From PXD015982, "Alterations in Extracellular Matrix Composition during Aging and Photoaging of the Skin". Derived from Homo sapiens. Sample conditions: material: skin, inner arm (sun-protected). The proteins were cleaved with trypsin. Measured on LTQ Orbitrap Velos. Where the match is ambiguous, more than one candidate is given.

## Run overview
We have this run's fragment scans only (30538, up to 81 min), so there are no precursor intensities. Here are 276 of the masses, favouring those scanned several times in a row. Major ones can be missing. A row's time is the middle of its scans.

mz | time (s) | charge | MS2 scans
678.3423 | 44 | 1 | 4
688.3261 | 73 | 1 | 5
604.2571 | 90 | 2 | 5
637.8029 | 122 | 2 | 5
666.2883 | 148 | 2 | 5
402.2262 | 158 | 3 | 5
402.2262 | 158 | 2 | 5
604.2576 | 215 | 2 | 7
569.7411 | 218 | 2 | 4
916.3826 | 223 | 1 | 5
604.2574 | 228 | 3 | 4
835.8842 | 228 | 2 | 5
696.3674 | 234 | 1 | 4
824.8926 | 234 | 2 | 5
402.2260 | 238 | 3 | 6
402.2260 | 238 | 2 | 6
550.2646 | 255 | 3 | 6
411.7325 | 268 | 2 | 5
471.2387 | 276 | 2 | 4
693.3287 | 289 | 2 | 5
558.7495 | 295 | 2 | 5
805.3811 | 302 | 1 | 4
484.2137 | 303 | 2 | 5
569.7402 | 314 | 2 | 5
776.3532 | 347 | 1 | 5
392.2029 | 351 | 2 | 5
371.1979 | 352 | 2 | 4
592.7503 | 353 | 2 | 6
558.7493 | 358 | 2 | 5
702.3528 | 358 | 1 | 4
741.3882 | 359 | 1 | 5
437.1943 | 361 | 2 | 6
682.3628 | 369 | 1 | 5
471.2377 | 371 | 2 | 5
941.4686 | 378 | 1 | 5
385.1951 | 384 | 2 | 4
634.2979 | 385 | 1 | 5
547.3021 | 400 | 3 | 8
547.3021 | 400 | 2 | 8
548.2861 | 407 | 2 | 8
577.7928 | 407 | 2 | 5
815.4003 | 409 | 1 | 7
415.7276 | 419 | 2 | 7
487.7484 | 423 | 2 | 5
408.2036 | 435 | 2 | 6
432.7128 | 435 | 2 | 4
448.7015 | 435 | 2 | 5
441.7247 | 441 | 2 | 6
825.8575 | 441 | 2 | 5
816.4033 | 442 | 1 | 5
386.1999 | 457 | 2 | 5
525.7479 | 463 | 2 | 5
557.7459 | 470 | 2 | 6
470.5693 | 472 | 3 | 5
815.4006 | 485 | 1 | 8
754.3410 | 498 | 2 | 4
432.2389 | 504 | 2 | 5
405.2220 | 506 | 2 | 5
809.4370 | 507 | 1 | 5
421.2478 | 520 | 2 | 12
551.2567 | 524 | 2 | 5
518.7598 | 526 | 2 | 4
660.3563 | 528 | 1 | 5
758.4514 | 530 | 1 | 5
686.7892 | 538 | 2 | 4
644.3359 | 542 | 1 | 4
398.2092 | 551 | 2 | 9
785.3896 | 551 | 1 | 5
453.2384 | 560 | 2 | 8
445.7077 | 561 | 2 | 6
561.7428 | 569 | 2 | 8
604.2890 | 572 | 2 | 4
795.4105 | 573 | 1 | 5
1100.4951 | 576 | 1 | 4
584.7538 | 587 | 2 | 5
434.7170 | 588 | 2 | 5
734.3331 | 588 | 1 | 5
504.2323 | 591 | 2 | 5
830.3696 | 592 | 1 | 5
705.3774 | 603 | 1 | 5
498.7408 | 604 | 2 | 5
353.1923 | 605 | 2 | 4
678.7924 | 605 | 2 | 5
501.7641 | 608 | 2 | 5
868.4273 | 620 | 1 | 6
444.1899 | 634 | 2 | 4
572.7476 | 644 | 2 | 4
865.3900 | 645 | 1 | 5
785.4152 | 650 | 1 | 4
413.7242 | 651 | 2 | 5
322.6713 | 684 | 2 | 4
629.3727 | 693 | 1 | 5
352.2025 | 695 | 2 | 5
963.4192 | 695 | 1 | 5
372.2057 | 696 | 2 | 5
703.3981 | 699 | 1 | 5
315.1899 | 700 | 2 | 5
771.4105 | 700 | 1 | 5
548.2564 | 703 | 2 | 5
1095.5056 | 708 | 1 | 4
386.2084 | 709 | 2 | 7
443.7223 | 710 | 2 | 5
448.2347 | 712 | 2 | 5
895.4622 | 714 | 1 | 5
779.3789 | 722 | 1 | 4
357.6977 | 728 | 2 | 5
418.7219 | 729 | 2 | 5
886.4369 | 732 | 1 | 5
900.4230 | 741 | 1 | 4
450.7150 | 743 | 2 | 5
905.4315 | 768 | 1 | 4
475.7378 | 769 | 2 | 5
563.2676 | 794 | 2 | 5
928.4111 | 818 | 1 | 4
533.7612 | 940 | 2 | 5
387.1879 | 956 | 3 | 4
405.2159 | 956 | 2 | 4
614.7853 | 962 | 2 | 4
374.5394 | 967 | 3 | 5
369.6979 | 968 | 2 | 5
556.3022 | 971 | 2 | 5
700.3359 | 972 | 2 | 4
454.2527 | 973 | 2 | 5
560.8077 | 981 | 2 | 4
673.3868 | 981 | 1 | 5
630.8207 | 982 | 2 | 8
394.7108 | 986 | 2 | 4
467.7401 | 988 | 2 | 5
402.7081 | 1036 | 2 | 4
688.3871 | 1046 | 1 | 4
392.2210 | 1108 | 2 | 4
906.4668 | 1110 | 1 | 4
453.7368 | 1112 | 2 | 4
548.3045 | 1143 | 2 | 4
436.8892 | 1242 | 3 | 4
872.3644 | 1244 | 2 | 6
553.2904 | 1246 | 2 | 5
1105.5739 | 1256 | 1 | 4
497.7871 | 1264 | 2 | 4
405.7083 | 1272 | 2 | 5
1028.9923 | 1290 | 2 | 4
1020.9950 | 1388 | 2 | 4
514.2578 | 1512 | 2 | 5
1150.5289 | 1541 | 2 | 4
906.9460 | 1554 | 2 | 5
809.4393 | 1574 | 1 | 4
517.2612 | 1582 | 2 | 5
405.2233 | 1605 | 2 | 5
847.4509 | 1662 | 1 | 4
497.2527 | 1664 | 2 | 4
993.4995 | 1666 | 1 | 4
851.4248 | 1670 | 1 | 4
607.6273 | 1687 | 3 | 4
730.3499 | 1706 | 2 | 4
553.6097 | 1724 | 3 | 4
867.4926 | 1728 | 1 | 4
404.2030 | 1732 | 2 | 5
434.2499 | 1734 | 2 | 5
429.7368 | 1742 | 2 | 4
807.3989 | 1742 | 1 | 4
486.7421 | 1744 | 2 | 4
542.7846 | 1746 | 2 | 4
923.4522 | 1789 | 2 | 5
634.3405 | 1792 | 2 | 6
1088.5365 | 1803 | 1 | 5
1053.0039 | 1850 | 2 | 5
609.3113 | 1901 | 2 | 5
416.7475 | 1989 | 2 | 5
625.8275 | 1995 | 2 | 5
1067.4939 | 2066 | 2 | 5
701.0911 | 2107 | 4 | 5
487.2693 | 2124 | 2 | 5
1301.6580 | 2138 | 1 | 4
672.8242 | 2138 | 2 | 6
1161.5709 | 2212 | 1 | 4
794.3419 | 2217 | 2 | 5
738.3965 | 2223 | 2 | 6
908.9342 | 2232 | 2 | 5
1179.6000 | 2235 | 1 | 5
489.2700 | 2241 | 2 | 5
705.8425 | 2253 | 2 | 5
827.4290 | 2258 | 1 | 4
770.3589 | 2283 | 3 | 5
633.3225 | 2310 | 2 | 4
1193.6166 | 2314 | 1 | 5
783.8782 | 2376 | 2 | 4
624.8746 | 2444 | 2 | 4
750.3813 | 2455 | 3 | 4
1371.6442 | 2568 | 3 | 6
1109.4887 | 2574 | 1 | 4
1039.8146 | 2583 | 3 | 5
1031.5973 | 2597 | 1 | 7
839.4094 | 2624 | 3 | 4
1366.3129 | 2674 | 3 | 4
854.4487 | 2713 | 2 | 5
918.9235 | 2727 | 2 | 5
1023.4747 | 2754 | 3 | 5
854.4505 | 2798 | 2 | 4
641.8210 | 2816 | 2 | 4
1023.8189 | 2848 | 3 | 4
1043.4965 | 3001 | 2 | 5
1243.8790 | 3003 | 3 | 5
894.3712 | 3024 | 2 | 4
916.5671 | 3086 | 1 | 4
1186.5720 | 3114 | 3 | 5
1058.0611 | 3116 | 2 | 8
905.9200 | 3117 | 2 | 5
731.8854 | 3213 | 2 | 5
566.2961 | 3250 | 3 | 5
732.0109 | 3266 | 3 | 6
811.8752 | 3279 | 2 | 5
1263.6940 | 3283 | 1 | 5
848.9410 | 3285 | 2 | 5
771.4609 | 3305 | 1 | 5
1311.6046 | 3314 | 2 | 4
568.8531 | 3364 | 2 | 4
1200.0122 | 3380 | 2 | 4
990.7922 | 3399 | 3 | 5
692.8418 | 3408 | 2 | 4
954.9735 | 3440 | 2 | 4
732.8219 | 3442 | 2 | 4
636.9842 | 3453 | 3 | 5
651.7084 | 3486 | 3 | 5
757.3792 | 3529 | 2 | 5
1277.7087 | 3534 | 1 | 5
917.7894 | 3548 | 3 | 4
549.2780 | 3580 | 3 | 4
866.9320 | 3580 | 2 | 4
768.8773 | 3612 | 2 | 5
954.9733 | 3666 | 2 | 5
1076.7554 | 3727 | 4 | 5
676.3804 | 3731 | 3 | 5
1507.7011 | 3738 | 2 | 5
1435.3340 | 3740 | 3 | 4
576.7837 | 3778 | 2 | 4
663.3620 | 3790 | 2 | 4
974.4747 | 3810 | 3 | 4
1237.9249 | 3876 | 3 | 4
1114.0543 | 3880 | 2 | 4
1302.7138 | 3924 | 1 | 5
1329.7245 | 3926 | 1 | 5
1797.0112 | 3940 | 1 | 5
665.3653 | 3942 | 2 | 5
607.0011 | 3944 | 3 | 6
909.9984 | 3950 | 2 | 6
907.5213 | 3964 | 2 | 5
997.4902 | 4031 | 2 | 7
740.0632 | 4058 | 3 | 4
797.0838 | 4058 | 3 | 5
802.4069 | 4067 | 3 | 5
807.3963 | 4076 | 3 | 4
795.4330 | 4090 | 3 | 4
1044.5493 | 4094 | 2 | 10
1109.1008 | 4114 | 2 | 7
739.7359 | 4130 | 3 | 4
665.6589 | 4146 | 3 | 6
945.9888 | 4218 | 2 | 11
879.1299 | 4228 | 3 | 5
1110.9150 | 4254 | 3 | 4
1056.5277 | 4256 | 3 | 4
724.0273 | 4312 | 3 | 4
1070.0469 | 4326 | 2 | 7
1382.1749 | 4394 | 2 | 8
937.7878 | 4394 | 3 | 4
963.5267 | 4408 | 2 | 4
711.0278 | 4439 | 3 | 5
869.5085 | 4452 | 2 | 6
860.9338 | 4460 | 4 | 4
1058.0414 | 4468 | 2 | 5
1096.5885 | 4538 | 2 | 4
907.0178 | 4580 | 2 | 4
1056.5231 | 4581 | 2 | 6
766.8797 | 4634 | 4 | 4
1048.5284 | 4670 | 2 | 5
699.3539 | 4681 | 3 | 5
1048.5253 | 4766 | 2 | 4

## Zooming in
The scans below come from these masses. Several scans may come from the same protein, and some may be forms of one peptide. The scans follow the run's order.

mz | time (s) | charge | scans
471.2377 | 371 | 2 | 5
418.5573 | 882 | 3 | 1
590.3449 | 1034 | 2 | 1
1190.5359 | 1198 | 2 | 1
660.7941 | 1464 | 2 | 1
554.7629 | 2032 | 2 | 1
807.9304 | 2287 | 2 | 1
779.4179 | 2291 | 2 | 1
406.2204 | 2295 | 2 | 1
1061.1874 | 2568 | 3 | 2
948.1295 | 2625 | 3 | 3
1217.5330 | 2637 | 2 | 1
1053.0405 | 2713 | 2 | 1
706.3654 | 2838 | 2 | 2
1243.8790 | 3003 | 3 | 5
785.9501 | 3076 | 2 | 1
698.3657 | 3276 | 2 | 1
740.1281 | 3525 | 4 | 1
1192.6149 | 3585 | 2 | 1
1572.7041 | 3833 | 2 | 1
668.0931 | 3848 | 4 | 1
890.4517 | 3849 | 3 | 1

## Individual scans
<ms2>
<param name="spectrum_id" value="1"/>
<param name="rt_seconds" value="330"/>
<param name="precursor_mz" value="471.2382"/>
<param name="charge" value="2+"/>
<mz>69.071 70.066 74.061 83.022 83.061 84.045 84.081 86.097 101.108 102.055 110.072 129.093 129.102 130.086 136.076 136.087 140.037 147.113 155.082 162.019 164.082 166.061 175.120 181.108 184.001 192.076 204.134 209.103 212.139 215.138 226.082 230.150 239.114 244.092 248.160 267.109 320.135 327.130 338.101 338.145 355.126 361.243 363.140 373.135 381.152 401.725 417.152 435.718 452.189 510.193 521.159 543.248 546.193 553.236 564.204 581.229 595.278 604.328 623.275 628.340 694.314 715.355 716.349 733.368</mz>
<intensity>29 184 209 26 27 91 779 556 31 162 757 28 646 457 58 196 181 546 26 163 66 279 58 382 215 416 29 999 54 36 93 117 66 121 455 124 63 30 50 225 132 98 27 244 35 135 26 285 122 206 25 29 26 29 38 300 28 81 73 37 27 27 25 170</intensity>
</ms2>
Peak labels:
74.061: immonium T
84.045: immonium E-H2O
84.081: immonium K-NH3
86.097: immonium L/I
101.108: immonium K
102.055: immonium E
110.072: immonium H
129.102: y1-H2O
130.086: y1-NH3
147.113: y1
181.108: a2
209.103: b2
215.138: internal IT
226.082: internal EN-H2O
230.150: y2-H2O
239.114: internal HE-CO
244.092: internal EN
248.160: y2
267.109: internal HE
320.135: b3-H2O
338.145: b3
355.126: internal ENE-H2O
361.243: y3
363.140: internal HEN-H2O
373.135: internal ENE
381.152: internal HEN
435.718: y7++
452.189: b4
510.193: internal HENE
553.236: a5
564.204: b5-NH3
581.229: b5
604.328: y5
694.314: b6
715.355: y6-H2O
716.349: y6-NH3
733.368: y6
Peptide candidates:
1. AHENEITK (prob. 99%)

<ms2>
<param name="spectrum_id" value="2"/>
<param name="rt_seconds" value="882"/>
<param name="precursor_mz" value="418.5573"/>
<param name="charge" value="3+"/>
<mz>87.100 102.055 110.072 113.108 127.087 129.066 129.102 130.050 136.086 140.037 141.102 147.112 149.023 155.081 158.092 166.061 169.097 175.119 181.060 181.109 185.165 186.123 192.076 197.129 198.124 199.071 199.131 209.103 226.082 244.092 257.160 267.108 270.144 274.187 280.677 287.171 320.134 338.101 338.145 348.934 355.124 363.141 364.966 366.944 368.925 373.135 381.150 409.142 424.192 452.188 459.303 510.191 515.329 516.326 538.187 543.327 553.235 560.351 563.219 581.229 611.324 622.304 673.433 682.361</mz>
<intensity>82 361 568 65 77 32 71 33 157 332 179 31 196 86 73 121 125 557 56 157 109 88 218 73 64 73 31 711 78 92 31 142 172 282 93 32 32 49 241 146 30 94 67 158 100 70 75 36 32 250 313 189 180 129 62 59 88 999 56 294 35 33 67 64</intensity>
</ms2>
Compared with scan 1, the neutral mass is about 312.19 Da heavier. Shared peaks include that scan's b2, b3, b4 and b5. Moved by the same mass: that scan's y1 to 459.303 (y3 here), y2 to 560.351 (y4 here), y3 to 673.433 (y5 here).
Peak labels:
102.055: immonium E
110.072: immonium H
158.092: y1-NH3
175.119: y1
181.109: a2
209.103: b2
226.082: internal EN-H2O
244.092: internal EN
257.160: y2-NH3
267.108: internal HE
274.187: y2
280.677: y4++
287.171: internal TK(cam)
320.134: b3-H2O
338.145: b3
355.124: internal ENE-H2O
363.141: internal HEN-H2O
373.135: internal ENE
381.150: internal HEN
424.192: a4
452.188: b4
459.303: y3
510.191: internal HENE
543.327: y4-NH3
553.235: a5
560.351: y4
563.219: b5-H2O
581.229: b5
673.433: y5
Peptide candidates:
1. AHENEITK(cam)VR (prob. 90%)

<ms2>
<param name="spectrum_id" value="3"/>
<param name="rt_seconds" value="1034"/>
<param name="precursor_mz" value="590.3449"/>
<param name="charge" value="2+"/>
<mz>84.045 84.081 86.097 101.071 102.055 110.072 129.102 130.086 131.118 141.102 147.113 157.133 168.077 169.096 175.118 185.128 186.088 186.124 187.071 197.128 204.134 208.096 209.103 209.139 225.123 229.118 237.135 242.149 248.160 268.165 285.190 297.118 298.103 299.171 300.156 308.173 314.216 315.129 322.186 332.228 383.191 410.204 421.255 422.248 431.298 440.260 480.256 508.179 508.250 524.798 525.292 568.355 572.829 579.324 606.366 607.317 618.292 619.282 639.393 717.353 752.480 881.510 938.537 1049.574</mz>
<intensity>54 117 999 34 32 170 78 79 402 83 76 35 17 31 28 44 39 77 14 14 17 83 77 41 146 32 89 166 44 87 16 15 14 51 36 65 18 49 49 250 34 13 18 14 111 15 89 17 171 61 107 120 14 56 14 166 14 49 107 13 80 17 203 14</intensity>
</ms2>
Peak labels:
84.045: immonium E-H2O
84.081: immonium K-NH3
86.097: immonium L/I
101.071: immonium Q
102.055: immonium E
110.072: immonium H
129.102: y1-H2O
130.086: y1-NH3
147.113: y1
157.133: internal IA-CO
185.128: internal IA
186.088: internal QG
187.071: internal GE
209.103: internal AH
209.139: internal HV-CO
225.123: b2-NH3
237.135: internal HV
242.149: b2
285.190: internal VK(cam)
297.118: internal QGE-H2O
299.171: b3
300.156: internal GEI
308.173: internal AHV
314.216: y2-H2O
315.129: internal QGE
322.186: internal IAH
332.228: y2
410.204: b4-H2O
421.255: internal IAHV
422.248: internal HVK(cam)
431.298: y3
524.798: y9-H2O++
525.292: y9-NH3++
568.355: y4
639.393: y5
752.480: y6
881.510: y7
938.537: y8
1049.574: y9-NH3
Peptide candidates:
1. LQGEIAHVK(cam)K (prob. 75%)

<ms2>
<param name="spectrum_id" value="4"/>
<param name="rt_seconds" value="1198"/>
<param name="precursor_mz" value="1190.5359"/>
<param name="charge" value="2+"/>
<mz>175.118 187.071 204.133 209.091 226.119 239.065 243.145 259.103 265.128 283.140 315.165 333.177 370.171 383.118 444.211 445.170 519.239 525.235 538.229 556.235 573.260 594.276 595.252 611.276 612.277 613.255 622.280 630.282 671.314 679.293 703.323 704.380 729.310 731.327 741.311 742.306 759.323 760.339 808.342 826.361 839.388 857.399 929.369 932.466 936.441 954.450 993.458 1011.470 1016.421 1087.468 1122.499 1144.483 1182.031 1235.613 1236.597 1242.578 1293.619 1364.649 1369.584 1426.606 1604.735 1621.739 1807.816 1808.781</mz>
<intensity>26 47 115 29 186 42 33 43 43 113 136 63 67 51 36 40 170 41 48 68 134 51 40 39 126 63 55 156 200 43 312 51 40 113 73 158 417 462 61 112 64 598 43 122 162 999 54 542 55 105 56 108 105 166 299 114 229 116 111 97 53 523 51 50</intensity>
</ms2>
Peak labels:
187.071: b2
204.133: y2
226.119: internal PQ
243.145: internal NK
259.103: internal SGN
283.140: internal GPQ
315.165: y3-H2O
333.177: y3
444.211: y4-H2O
445.170: b5
519.239: y5
556.235: b6-NH3
573.260: b6
612.277: b7-H2O
613.255: b7-NH3
630.282: b7
703.323: y7
731.327: a8
741.311: b8-H2O
742.306: b8-NH3
759.323: b8
760.339: y8
839.388: b19++
857.399: y9
936.441: y10-H2O
954.450: y10
993.458: y11-H2O
1011.470: y11
1016.421: b11
1087.468: b12
1122.499: y12-NH3
1144.483: b13
1182.031: precursor-NH3++
1236.597: y13
1293.619: y14
1364.649: y15
1369.584: b15
1426.606: b16
1604.735: y18-NH3
1621.739: y18
1807.816: y20
Peptide candidates:
1. GESGNKGEP(ox)GSAGPQGPPGPSGEEGK (prob. 70%)

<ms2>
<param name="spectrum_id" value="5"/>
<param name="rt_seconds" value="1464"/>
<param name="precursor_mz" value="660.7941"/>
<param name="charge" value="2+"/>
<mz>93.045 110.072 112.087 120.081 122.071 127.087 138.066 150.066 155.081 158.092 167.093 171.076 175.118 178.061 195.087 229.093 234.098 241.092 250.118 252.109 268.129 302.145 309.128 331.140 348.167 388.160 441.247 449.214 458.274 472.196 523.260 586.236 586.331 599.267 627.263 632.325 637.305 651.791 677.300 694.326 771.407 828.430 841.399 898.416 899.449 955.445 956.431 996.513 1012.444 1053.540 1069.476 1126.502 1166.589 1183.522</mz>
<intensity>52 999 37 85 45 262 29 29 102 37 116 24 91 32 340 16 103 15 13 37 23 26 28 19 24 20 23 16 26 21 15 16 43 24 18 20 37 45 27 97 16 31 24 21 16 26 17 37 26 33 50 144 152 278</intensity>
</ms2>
Peak labels:
110.072: immonium H
112.087: immonium R-NH3
120.081: immonium F
158.092: y1-NH3
167.093: a2
175.118: y1
195.087: b2
229.093: internal GGGG
234.098: b3-H2O
252.109: b3
302.145: y3-NH3
309.128: b4
449.214: y4-NH3
523.260: y5
599.267: a8
627.263: b8
637.305: y7
651.791: precursor-H2O++
677.300: y8-NH3
694.326: y8
841.399: y9
898.416: y10
955.445: y11
1069.476: y13
1126.502: y14
1183.522: y15
Peptide candidates:
1. HGGGGGGFGGGGFGSR (prob. 99%)

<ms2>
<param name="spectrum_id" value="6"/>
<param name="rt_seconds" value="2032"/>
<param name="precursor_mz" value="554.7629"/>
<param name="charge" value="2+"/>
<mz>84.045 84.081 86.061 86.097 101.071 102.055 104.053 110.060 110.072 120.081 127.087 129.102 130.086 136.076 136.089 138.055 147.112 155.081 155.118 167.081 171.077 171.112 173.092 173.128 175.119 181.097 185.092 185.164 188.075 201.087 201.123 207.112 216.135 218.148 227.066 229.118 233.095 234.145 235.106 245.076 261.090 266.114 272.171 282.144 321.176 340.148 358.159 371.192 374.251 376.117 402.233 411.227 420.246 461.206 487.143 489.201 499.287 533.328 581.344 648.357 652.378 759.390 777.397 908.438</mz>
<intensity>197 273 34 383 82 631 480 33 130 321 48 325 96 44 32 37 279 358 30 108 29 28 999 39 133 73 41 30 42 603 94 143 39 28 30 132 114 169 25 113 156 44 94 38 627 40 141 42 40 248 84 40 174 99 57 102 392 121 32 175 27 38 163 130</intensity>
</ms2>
Peak labels:
84.045: immonium E-H2O
84.081: immonium K-NH3
86.097: immonium L/I
102.055: immonium E
104.053: immonium M
129.102: y1-H2O
130.086: y1-NH3
147.112: y1
173.092: a2
201.087: b2
201.123: internal DL-CO
216.135: y2-H2O
227.066: internal ED-H2O
229.118: internal DL
233.095: internal EM-CO
234.145: y2
245.076: internal ED
261.090: internal EM
321.176: y3
340.148: internal EDL-H2O
358.159: internal EDL
376.117: internal MED
402.233: y4-H2O
420.246: y4
489.201: internal MEDL
533.328: y5
648.357: y6
759.390: y7-H2O
777.397: y7
908.438: y8
Peptide candidates:
1. AEMEDLVSSK (prob. 99%)

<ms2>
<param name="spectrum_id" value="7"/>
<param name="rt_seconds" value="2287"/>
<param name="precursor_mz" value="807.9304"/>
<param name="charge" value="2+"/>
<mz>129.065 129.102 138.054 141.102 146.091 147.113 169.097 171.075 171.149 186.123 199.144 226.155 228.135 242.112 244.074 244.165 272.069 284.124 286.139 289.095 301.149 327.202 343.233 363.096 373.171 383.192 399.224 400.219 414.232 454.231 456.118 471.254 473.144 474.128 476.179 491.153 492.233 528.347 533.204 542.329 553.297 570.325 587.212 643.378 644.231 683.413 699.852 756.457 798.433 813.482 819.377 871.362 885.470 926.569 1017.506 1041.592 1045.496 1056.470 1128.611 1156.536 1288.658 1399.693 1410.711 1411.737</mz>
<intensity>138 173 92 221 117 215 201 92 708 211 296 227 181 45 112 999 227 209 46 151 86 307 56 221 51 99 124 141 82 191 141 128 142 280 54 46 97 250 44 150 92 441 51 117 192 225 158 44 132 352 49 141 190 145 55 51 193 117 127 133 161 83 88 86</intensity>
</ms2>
Peak labels:
129.102: y1-H2O
147.113: y1
171.149: a2
199.144: b2
226.155: y2-H2O
244.165: y2
286.139: internal DLG
327.202: b3
343.233: y3
363.096: internal C(cam)SD
373.171: internal SDLG
399.224: internal DLGL
400.219: internal DK(cam)V
414.232: internal LDK(cam)
471.254: internal GLDK(cam)
476.179: internal C(cam)SDL
491.153: internal QC(cam)SD
528.347: y4
643.378: y5
699.852: y12-H2O++
756.457: y6
813.482: y7
926.569: y8
1041.592: y9
1288.658: y11
1399.693: y12-NH3
Peptide candidates:
1. VVQC(cam)SDLGLDK(cam)VPK (prob. 90%)

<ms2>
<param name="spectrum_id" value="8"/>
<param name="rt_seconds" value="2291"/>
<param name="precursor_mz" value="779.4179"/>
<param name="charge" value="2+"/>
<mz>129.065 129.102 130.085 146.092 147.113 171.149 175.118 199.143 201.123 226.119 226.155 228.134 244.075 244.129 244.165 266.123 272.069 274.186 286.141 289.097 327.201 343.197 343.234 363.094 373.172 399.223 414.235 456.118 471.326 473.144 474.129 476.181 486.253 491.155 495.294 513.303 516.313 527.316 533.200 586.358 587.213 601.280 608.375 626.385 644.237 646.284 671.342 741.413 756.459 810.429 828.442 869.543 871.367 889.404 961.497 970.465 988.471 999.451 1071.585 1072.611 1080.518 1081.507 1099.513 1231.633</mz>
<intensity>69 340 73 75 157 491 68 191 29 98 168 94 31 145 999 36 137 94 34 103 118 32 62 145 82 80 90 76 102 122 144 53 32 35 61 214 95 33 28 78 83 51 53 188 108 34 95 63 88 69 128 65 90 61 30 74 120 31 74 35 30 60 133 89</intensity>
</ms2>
Against scan 7, this peptide measures about 57.02 Da lighter. Shared peaks include scan 7's b2, b3, y1, y2 and y3. Moved by the same mass: scan 7's y4 to 471.326, y5 to 586.358, y7 to 756.459, y8 to 869.543, y11 to 1231.633.
Peak labels:
129.102: y1-H2O
130.085: y1-NH3
147.113: y1
171.149: a2
199.143: b2
226.155: y2-H2O
244.165: y2
286.141: internal DLG
327.201: b3
343.197: internal DKV
343.234: y3
363.094: internal C(cam)SD
373.172: internal SDLG
399.223: internal DLGL
414.235: internal GLDK
471.326: y4
476.181: internal C(cam)SDL
491.155: internal QC(cam)SD
586.358: y5
671.342: y12-H2O++
756.459: y7
869.543: y8
1231.633: y11
Peptide candidates:
1. VVQC(cam)SDLGLDKVPK (prob. 99%)

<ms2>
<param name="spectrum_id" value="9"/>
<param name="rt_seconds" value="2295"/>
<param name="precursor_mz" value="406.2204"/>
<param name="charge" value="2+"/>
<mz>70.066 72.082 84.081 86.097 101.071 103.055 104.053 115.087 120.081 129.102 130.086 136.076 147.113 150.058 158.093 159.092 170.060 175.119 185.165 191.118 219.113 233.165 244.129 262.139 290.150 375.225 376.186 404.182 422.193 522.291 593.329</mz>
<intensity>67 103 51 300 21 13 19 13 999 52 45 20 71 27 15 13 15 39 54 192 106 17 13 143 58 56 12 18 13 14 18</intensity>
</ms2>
Peak labels:
84.081: immonium K-NH3
86.097: immonium L/I
120.081: immonium F
129.102: y1-H2O
130.086: y1-NH3
147.113: y1
191.118: a2
219.113: b2
244.129: y2-H2O
262.139: y2
290.150: b3
375.225: y3
376.186: internal FID
522.291: y4
593.329: y5
Peptide candidates:
1. FAAFIDK (prob. 99%)

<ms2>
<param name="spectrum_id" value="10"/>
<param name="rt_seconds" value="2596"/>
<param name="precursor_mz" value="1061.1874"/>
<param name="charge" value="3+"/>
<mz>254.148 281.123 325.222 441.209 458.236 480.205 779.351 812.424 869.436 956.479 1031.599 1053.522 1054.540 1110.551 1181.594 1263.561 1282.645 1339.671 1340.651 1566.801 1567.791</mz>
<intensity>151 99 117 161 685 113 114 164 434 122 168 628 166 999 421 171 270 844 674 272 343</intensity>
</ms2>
Peak labels:
254.148: internal PGV
281.123: b4-H2O
441.209: y4-NH3
458.236: y4
480.205: internal PP(ox)GPD
812.424: y8
869.436: y9
956.479: y10
1053.522: y11
1110.551: y12
1181.594: y13
1263.561: b14
1282.645: y14
1339.671: y15
1566.801: y18
1567.791: y18 isotope
Peptide candidates:
1. GPSGPP(ox)GPDGNKGEPGVVGAVGTAGPSGPSGLPGER (prob. 35%)

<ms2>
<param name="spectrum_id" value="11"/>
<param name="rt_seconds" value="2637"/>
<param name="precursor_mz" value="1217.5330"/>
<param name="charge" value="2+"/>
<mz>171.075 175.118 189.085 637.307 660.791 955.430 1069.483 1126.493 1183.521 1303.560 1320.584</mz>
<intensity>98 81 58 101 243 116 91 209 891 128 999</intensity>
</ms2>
Peak labels:
171.075: b2-H2O
175.118: y1
189.085: b2
637.307: y7
660.791: y16++
955.430: y11
1069.483: y13
1126.493: y14
1183.521: y15
1303.560: y16-NH3
1320.584: y16
Peptide candidates:
1. STSSFSC(cam)LSRHGGGGGGFGGGGFGSR as its M+1 isotope (prob. 90%)

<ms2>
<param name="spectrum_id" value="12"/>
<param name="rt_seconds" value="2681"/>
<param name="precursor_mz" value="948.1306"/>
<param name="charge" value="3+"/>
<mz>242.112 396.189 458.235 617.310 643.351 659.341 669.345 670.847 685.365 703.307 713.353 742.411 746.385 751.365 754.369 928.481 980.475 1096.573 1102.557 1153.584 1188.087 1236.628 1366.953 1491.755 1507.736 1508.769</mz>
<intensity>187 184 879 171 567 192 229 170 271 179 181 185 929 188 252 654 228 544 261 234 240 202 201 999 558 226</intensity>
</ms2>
Peak labels:
242.112: internal GPS
396.189: internal QGPP(ox)
458.235: y4
643.351: y6
669.345: y14++
742.411: y7
746.385: y16++
928.481: y9
1096.573: y11
1102.557: y23++
1153.584: y12
1491.755: y16
Peptide candidates:
1. GEQGPP(ox)GPP(ox)GFQGLPGPSGPAGEVGKPGER (prob. 30%)

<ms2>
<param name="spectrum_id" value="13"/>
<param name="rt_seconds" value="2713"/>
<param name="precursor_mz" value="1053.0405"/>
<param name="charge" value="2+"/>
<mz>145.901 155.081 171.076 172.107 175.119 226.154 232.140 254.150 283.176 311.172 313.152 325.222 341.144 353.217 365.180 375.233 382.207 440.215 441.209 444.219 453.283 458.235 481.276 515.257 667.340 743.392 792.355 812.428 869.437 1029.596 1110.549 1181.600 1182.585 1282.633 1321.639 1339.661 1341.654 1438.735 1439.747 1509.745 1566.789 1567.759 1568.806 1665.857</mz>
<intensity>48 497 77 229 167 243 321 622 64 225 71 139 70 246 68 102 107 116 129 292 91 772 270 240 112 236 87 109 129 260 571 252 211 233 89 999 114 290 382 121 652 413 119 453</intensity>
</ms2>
Peak labels:
155.081: internal PG
175.119: y1
254.150: internal PGV
313.152: a4
341.144: b4
353.217: internal PGVV
440.215: b5
441.209: y4-NH3
458.235: y4
481.276: internal PGVVGA
667.340: b8
812.428: y8
869.437: y9
1110.549: y12
1181.600: y13
1282.633: y14
1321.639: y15-H2O
1339.661: y15
1438.735: y16
1439.747: y16 isotope
1509.745: y17
1566.789: y18
1665.857: y19
Peptide candidates:
1. GEPGVVGAVGTAGPSGPSGLPGER (prob. 90%)

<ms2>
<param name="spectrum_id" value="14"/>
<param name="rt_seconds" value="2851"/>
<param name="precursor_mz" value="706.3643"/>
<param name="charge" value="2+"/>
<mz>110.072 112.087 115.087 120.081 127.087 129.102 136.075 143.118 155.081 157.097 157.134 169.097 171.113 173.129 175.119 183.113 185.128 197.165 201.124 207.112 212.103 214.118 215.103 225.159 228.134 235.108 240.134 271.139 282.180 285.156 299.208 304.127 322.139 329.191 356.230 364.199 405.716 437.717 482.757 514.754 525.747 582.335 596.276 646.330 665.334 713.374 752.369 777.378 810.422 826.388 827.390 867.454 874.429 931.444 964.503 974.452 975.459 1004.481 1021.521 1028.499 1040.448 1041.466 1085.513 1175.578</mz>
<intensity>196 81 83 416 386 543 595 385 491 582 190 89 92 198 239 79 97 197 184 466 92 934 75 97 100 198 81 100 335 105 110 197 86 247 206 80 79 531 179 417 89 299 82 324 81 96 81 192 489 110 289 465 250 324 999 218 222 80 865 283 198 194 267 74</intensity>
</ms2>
Peak labels:
112.087: immonium R-NH3
129.102: a2
157.097: b2
175.119: y1
212.103: internal GPG
214.118: b3
228.134: internal GLG
329.191: y3
405.716: y8-CH4SO++
437.717: y8++
482.757: y10-CH4SO++
514.754: y10++
582.335: y6-CH4SO
646.330: y6
713.374: y7-CH4SO
777.378: y7
867.454: y9-CH4SO
874.429: y8
931.444: y9
964.503: y10-CH4SO
1021.521: y11-CH4SO
1028.499: y10
1085.513: y11
Peptide candidates:
1. GVGLGPGPMGLM(ox)GPR (prob. 95%)

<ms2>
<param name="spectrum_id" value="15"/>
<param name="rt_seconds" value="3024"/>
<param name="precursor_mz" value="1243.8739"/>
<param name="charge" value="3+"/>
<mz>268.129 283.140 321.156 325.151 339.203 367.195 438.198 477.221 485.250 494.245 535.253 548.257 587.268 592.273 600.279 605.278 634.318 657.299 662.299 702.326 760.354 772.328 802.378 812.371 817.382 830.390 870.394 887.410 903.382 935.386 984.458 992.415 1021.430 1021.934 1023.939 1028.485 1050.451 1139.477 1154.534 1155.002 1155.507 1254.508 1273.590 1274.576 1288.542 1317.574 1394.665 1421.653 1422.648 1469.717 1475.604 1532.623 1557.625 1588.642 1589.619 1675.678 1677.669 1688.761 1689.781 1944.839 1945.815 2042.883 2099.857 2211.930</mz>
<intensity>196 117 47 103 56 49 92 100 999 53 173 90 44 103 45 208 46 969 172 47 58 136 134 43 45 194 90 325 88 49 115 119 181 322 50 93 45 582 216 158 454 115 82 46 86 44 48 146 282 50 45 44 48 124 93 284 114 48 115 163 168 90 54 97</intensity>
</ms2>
Peak labels:
268.129: internal GPP(ox)
283.140: b3
321.156: y2-NH3
325.151: internal GPP(ox)G
367.195: internal PP(ox)GV
438.198: internal P(ox)GPP(ox)G
477.221: b5
485.250: y3
535.253: internal PP(ox)GPP(ox)G
548.257: internal PQGHQ
587.268: b6-H2O
600.279: y4
605.278: b6
657.299: y5
662.299: b7
702.326: b16-H2O++
772.328: y6
812.371: b9-H2O
830.390: b9
870.394: b10-NH3
887.410: b10
935.386: y7
984.458: b11
992.415: y8
1021.430: y19++
1021.934: y19++ isotope
1139.477: y9
1154.534: b13
1155.002: y22++
1254.508: y10
1288.542: y25++
1421.653: b16
1588.642: y14
1675.678: y15
1688.761: b19
2211.930: y21
Peptide candidates:
1. GPQGHQGPAGPP(ox)GPP(ox)GPP(ox)GPP(ox)GVSGGGYDFGYDGDFYR (prob. 70%)

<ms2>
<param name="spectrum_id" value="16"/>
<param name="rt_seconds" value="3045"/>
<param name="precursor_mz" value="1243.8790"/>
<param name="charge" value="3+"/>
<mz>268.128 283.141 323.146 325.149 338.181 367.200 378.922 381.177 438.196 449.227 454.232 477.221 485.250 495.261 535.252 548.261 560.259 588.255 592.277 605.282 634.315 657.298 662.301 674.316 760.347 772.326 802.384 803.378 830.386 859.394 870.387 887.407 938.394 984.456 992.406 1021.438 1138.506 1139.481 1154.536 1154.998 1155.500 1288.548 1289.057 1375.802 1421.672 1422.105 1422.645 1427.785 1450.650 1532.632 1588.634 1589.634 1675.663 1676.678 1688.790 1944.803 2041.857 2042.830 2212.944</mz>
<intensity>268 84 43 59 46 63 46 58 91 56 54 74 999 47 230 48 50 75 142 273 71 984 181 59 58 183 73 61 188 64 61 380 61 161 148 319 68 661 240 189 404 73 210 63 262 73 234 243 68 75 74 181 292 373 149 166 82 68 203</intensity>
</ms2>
Peak labels:
268.128: internal GPP(ox)
283.141: b3
323.146: b7-NH3++
325.149: internal GPP(ox)G
338.181: y2
367.200: internal PP(ox)GV
381.177: internal P(ox)GPP(ox)
438.196: internal P(ox)GPP(ox)G
449.227: a5
454.232: internal PP(ox)GVS
477.221: b5
485.250: y3
535.252: internal PP(ox)GPP(ox)G
548.261: internal PQGHQ
588.255: b6-NH3
605.282: b6
657.298: y5
662.301: b7
674.316: b15-NH3++
772.326: y6
830.386: b9
870.387: b10-NH3
887.407: b10
984.456: b11
992.406: y8
1021.438: y19++
1139.481: y9
1154.536: b13
1154.998: y22++
1155.500: y22++ isotope
1288.548: y25++
1289.057: y25++ isotope
1421.672: b16
1422.105: y28++
1450.650: y29++
1588.634: y14
1675.663: y15
1676.678: y15 isotope
1688.790: b19
1944.803: y18
2041.857: y19
Peptide candidates:
1. GPQGHQGPAGPP(ox)GPP(ox)GP(ox)PGPP(ox)GVSGGGYDFGYDGDFYR (prob. 35%)
2. GPQGHQGPAGPP(ox)GP(ox)PGPP(ox)GPP(ox)GVSGGGYDFGYDGDFYR (prob. 35%)
Too few site-determining ions to place the modification firmly.

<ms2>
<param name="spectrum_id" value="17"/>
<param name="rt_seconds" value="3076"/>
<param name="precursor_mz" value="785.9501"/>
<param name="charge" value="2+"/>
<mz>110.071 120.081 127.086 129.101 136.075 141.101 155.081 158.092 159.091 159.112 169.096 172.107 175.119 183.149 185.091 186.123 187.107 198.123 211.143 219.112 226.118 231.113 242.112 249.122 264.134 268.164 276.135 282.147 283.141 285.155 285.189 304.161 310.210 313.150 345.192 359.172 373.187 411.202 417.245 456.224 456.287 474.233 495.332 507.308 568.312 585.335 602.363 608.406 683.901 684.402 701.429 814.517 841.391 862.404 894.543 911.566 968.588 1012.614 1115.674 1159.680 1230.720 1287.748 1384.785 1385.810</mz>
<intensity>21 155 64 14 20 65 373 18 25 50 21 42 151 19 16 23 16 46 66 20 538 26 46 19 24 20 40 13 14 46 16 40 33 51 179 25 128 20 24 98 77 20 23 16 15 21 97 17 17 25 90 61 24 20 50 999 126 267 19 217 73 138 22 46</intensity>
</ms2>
Peak labels:
120.081: immonium F
127.086: internal PG-CO
155.081: internal PG
158.092: y1-NH3
159.112: a2
169.096: b2-H2O
175.119: y1
183.149: internal PL-CO
185.091: internal SP
187.107: b2
211.143: internal PL
219.112: internal AF
226.118: internal PGA
231.113: internal FT-H2O
242.112: internal SPG
249.122: internal FT
276.135: internal GAF
285.189: internal VK(cam)
304.161: y2
310.210: internal PLV
313.150: internal SPGA
373.187: internal PGAF
417.245: y3
456.287: y7++
474.233: internal PGAFT
495.332: internal PLVK(cam)
585.335: y4-NH3
602.363: y4
683.901: y12-H2O++
684.402: y5-NH3
701.429: y5
814.517: y6
894.543: y7-NH3
911.566: y7
1012.614: y8
1159.680: y9
1230.720: y10
1287.748: y11
1384.785: y12
Peptide candidates:
1. VSPGAFTPLVK(cam)LER (prob. 90%)

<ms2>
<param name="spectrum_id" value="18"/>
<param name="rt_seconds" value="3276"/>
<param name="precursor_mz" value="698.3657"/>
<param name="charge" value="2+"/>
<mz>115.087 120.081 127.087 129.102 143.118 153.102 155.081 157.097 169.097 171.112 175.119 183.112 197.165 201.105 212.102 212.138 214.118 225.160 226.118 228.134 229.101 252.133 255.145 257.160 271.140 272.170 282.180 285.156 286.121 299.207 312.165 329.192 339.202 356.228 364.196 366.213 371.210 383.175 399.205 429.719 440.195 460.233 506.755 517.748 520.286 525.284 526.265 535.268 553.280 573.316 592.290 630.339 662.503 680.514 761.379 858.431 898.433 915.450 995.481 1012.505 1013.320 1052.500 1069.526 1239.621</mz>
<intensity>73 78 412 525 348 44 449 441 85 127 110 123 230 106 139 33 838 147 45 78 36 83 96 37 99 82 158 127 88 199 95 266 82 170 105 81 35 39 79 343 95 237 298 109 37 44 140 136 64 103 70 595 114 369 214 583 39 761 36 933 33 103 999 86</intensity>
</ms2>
Against scan 14, the neutral mass is about 16.00 Da lighter. The peaks in common include scan 14's b2, b3, y1 and y3. Moved by the same mass, divided by the ion's charge: scan 14's y6 to 630.339, y7 to 761.379, y8 to 858.431, y8++ to 429.719, y9 to 915.450.
Peak labels:
127.087: internal GP-CO
129.102: a2
143.118: internal GL-CO
155.081: internal GP
157.097: b2
171.112: internal GL
175.119: y1
201.105: internal PM-CO
212.102: internal GPG
214.118: b3
228.134: internal GLG
229.101: internal PM
252.133: internal PGP
255.145: y2-NH3
272.170: y2
286.121: internal GPM
312.165: y3-NH3
329.192: y3
366.213: b5-H2O
383.175: internal PGPM
399.205: internal PMGL
429.719: y8++
440.195: internal PGPMG
460.233: y4
506.755: y10++
520.286: b7-H2O
535.268: y11++
553.280: internal PGPMGL
573.316: y5
630.339: y6
761.379: y7
858.431: y8
898.433: y9-NH3
915.450: y9
995.481: y10-NH3
1012.505: y10
1052.500: y11-NH3
1069.526: y11
1239.621: y13
Peptide candidates:
1. GVGLGPGPMGLMGPR (prob. 99%)

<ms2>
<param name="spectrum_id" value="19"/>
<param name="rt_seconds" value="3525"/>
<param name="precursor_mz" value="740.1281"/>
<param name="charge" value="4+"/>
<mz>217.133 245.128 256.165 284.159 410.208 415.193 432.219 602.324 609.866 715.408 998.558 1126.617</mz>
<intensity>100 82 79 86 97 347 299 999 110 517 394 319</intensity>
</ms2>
Peak labels:
284.159: internal P(ox)GI
415.193: y4-NH3
432.219: y4
602.324: y6
715.408: y7
998.558: y10
1126.617: y12
Peptide candidates:
1. GPSGEAGTAGPP(ox)GTP(ox)GPQGLLGAP(ox)GILGLP(ox)GSR (prob. 30%)

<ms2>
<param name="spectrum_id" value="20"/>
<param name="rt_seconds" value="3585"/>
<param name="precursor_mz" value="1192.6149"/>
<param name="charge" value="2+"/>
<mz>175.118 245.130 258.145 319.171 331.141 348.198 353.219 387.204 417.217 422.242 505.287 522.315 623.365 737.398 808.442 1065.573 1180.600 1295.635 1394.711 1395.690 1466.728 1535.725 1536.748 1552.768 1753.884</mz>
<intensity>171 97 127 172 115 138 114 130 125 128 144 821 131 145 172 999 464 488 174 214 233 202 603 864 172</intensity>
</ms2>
Peak labels:
175.118: y1
258.145: internal GLS
353.219: b4-H2O
505.287: y4-NH3
522.315: y4
623.365: y5
737.398: y6
808.442: y7
1065.573: y10
1180.600: y11
1295.635: y12
1394.711: y13
1535.725: y15-NH3
1552.768: y15
Peptide candidates:
1. LGLSFNSISAVDN(deam)GSLANTPHLR (prob. 90%)

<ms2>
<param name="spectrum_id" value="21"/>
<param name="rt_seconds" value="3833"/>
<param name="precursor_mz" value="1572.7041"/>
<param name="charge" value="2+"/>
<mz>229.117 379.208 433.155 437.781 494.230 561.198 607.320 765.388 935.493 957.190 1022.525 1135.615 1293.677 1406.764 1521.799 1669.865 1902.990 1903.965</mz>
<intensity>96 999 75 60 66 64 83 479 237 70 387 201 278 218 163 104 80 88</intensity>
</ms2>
Peak labels:
229.117: b2
379.208: y3
433.155: internal TSED
607.320: y5
765.388: y7
935.493: y9
1022.525: y10
1135.615: y11
1293.677: y13
1406.764: y14
1521.799: y15
Peptide candidates:
1. EVVTSEDGSDC(cam)PEAM(ox)DLGTLSGIGTLDGFR (prob. 90%)

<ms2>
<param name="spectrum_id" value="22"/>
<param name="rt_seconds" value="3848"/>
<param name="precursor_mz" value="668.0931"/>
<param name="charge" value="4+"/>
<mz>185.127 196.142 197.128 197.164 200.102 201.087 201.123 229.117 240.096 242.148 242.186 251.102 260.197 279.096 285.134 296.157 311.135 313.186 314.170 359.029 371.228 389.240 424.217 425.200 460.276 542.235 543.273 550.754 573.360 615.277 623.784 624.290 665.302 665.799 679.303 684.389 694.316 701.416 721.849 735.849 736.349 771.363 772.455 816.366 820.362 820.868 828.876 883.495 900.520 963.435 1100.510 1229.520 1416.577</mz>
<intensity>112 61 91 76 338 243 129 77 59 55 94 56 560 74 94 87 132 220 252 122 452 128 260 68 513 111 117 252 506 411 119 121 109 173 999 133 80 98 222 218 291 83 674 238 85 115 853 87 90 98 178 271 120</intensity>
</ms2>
Peak labels:
185.127: internal IA
200.102: internal QA
201.087: internal AE
201.123: internal DL-CO
229.117: internal DL
242.148: internal QI
242.186: b2
260.197: y2
285.134: internal FH
296.157: internal IAE-H2O
313.186: internal QIA
314.170: internal IAE
371.228: b3
389.240: y3
460.276: y4
542.235: b10-NH3++
543.273: b5
550.754: b10++
573.360: y5
615.277: b11++
679.303: b12++
684.389: y6-NH3
701.416: y6
735.849: b13++
736.349: b13++ isotope
771.363: b14++
772.455: y7
816.366: b8
820.362: b15-NH3++
820.868: b15-NH3++ isotope
828.876: b15++
883.495: y8-NH3
900.520: y8
963.435: b9
1100.510: b10
Peptide candidates:
1. KLEGDASDFHEQIADLQAQIAELK (prob. 99%)

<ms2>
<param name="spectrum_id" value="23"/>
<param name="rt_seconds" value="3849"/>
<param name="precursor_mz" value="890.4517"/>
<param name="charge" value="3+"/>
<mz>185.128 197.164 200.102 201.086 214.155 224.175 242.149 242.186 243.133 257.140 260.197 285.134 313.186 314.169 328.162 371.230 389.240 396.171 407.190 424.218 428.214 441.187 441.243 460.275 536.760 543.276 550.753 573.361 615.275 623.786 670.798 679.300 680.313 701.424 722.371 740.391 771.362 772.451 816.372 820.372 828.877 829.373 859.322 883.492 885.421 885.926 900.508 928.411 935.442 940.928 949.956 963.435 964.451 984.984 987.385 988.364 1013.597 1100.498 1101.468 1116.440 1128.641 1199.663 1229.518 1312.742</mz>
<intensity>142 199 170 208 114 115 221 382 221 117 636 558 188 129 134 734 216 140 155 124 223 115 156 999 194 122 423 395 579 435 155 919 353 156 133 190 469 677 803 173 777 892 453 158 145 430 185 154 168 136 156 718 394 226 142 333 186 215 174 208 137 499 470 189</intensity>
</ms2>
Same neutral mass as scan 22, in a different charge state and at about the same time. Shared peaks include scan 22's b15++, y2, y3, y4, y5, y6, y7 and y8.
Peak labels:
185.128: internal IA
200.102: internal QA
201.086: internal AE
214.155: internal QI-CO
224.175: b2-H2O
242.149: internal QI
242.186: b2
243.133: internal LE
257.140: internal FH-CO
260.197: y2
285.134: internal FH
313.186: internal QIA
314.169: internal IAE
328.162: internal QAQ
371.230: b3
389.240: y3
428.214: internal QIAD
441.243: internal LQAQ
460.275: y4
543.276: b5
550.753: b10++
573.361: y5
615.275: b11++
670.798: b12-NH3++
679.300: b12++
701.424: y6
771.362: b14++
772.451: y7
816.372: b8
820.372: b15-NH3++
828.877: b15++
829.373: b15++ isotope
883.492: y8-NH3
885.421: b16++
900.508: y8
935.442: a9
940.928: b17-NH3++
963.435: b9
1013.597: y9
1100.498: b10
1199.663: y11
1312.742: y12
Peptide candidates:
1. KLEGDASDFHEQIADLQAQIAELK (prob. 99%)

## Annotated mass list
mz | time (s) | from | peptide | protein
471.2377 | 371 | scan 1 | AHENEITK | DCN
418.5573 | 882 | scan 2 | AHENEITK(cam)VR | DCN
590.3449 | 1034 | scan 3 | LQGEIAHVK(cam)K (uncertain) | KRT2 (or a close relative), if the peptide is right
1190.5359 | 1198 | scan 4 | GESGNKGEP(ox)GSAGPQGPPGPSGEEGK (uncertain) | COL1A2, if the peptide is right
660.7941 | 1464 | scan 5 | HGGGGGGFGGGGFGSR | KRT2 (or a close relative)
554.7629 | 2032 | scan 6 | AEMEDLVSSK | MYH11
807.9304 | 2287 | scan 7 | VVQC(cam)SDLGLDK(cam)VPK | DCN
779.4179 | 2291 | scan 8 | VVQC(cam)SDLGLDKVPK | DCN
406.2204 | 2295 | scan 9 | FAAFIDK | KRT86 (or a close relative)
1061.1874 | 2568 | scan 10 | GPSGPP(ox)GPDGNKGEPGVVGAVGTAGPSGPSGLPGER (only a guess) | COL1A2, if the peptide is right
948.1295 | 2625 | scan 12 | GEQGPP(ox)GPP(ox)GFQGLPGPSGPAGEVGKPGER (only a guess) | COL1A2, if the peptide is right
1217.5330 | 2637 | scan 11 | STSSFSC(cam)LSRHGGGGGGFGGGGFGSR as its M+1 isotope | KRT2 (or a close relative)
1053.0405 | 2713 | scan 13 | GEPGVVGAVGTAGPSGPSGLPGER | COL1A2
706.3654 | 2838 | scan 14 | GVGLGPGPMGLM(ox)GPR | COL1A2
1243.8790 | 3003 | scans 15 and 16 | GPQGHQGPAGPP(ox)GPP(ox)GPP(ox)GPP(ox)GVSGGGYDFGYDGDFYR (uncertain) | COL1A2, if the peptide is right
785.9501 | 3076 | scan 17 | VSPGAFTPLVK(cam)LER | DCN
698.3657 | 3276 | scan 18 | GVGLGPGPMGLMGPR | COL1A2
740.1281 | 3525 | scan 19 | GPSGEAGTAGPP(ox)GTP(ox)GPQGLLGAP(ox)GILGLP(ox)GSR (only a guess) | COL1A2, if the peptide is right
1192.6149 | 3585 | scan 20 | LGLSFNSISAVDN(deam)GSLANTPHLR | DCN
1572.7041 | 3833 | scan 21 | EVVTSEDGSDC(cam)PEAM(ox)DLGTLSGIGTLDGFR | FGA
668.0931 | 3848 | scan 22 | KLEGDASDFHEQIADLQAQIAELK | MYH11
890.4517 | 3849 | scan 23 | KLEGDASDFHEQIADLQAQIAELK | MYH11

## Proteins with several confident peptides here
- Scans 1, 2, 7, 8, 17 and 20: 5 peptides of Decorin (DCN, P07585). These scans cover residues 64-77, 120-133, 157-166 and 250-272 of its 359 residues.
- Scans 5 and 11: 2 peptides of Keratin, type II cytoskeletal 2 epidermal (KRT2, P35908). These scans cover residues 36-61 of its 639 residues. Scan 3 may belong here too.
- Scans 6, 22 and 23: 2 peptides of Myosin-11 (MYH11, P35749). These scans cover residues 1059-1082 and 1511-1520 of its 1972 residues.
- Scans 13, 14 and 18: 2 peptides of Collagen alpha-2(I) chain (COL1A2, P08123). These scans cover residues 85-99 and 622-645 of its 1366 residues. Scans 4, 10, 12, 15, 16 and 19 may belong here too.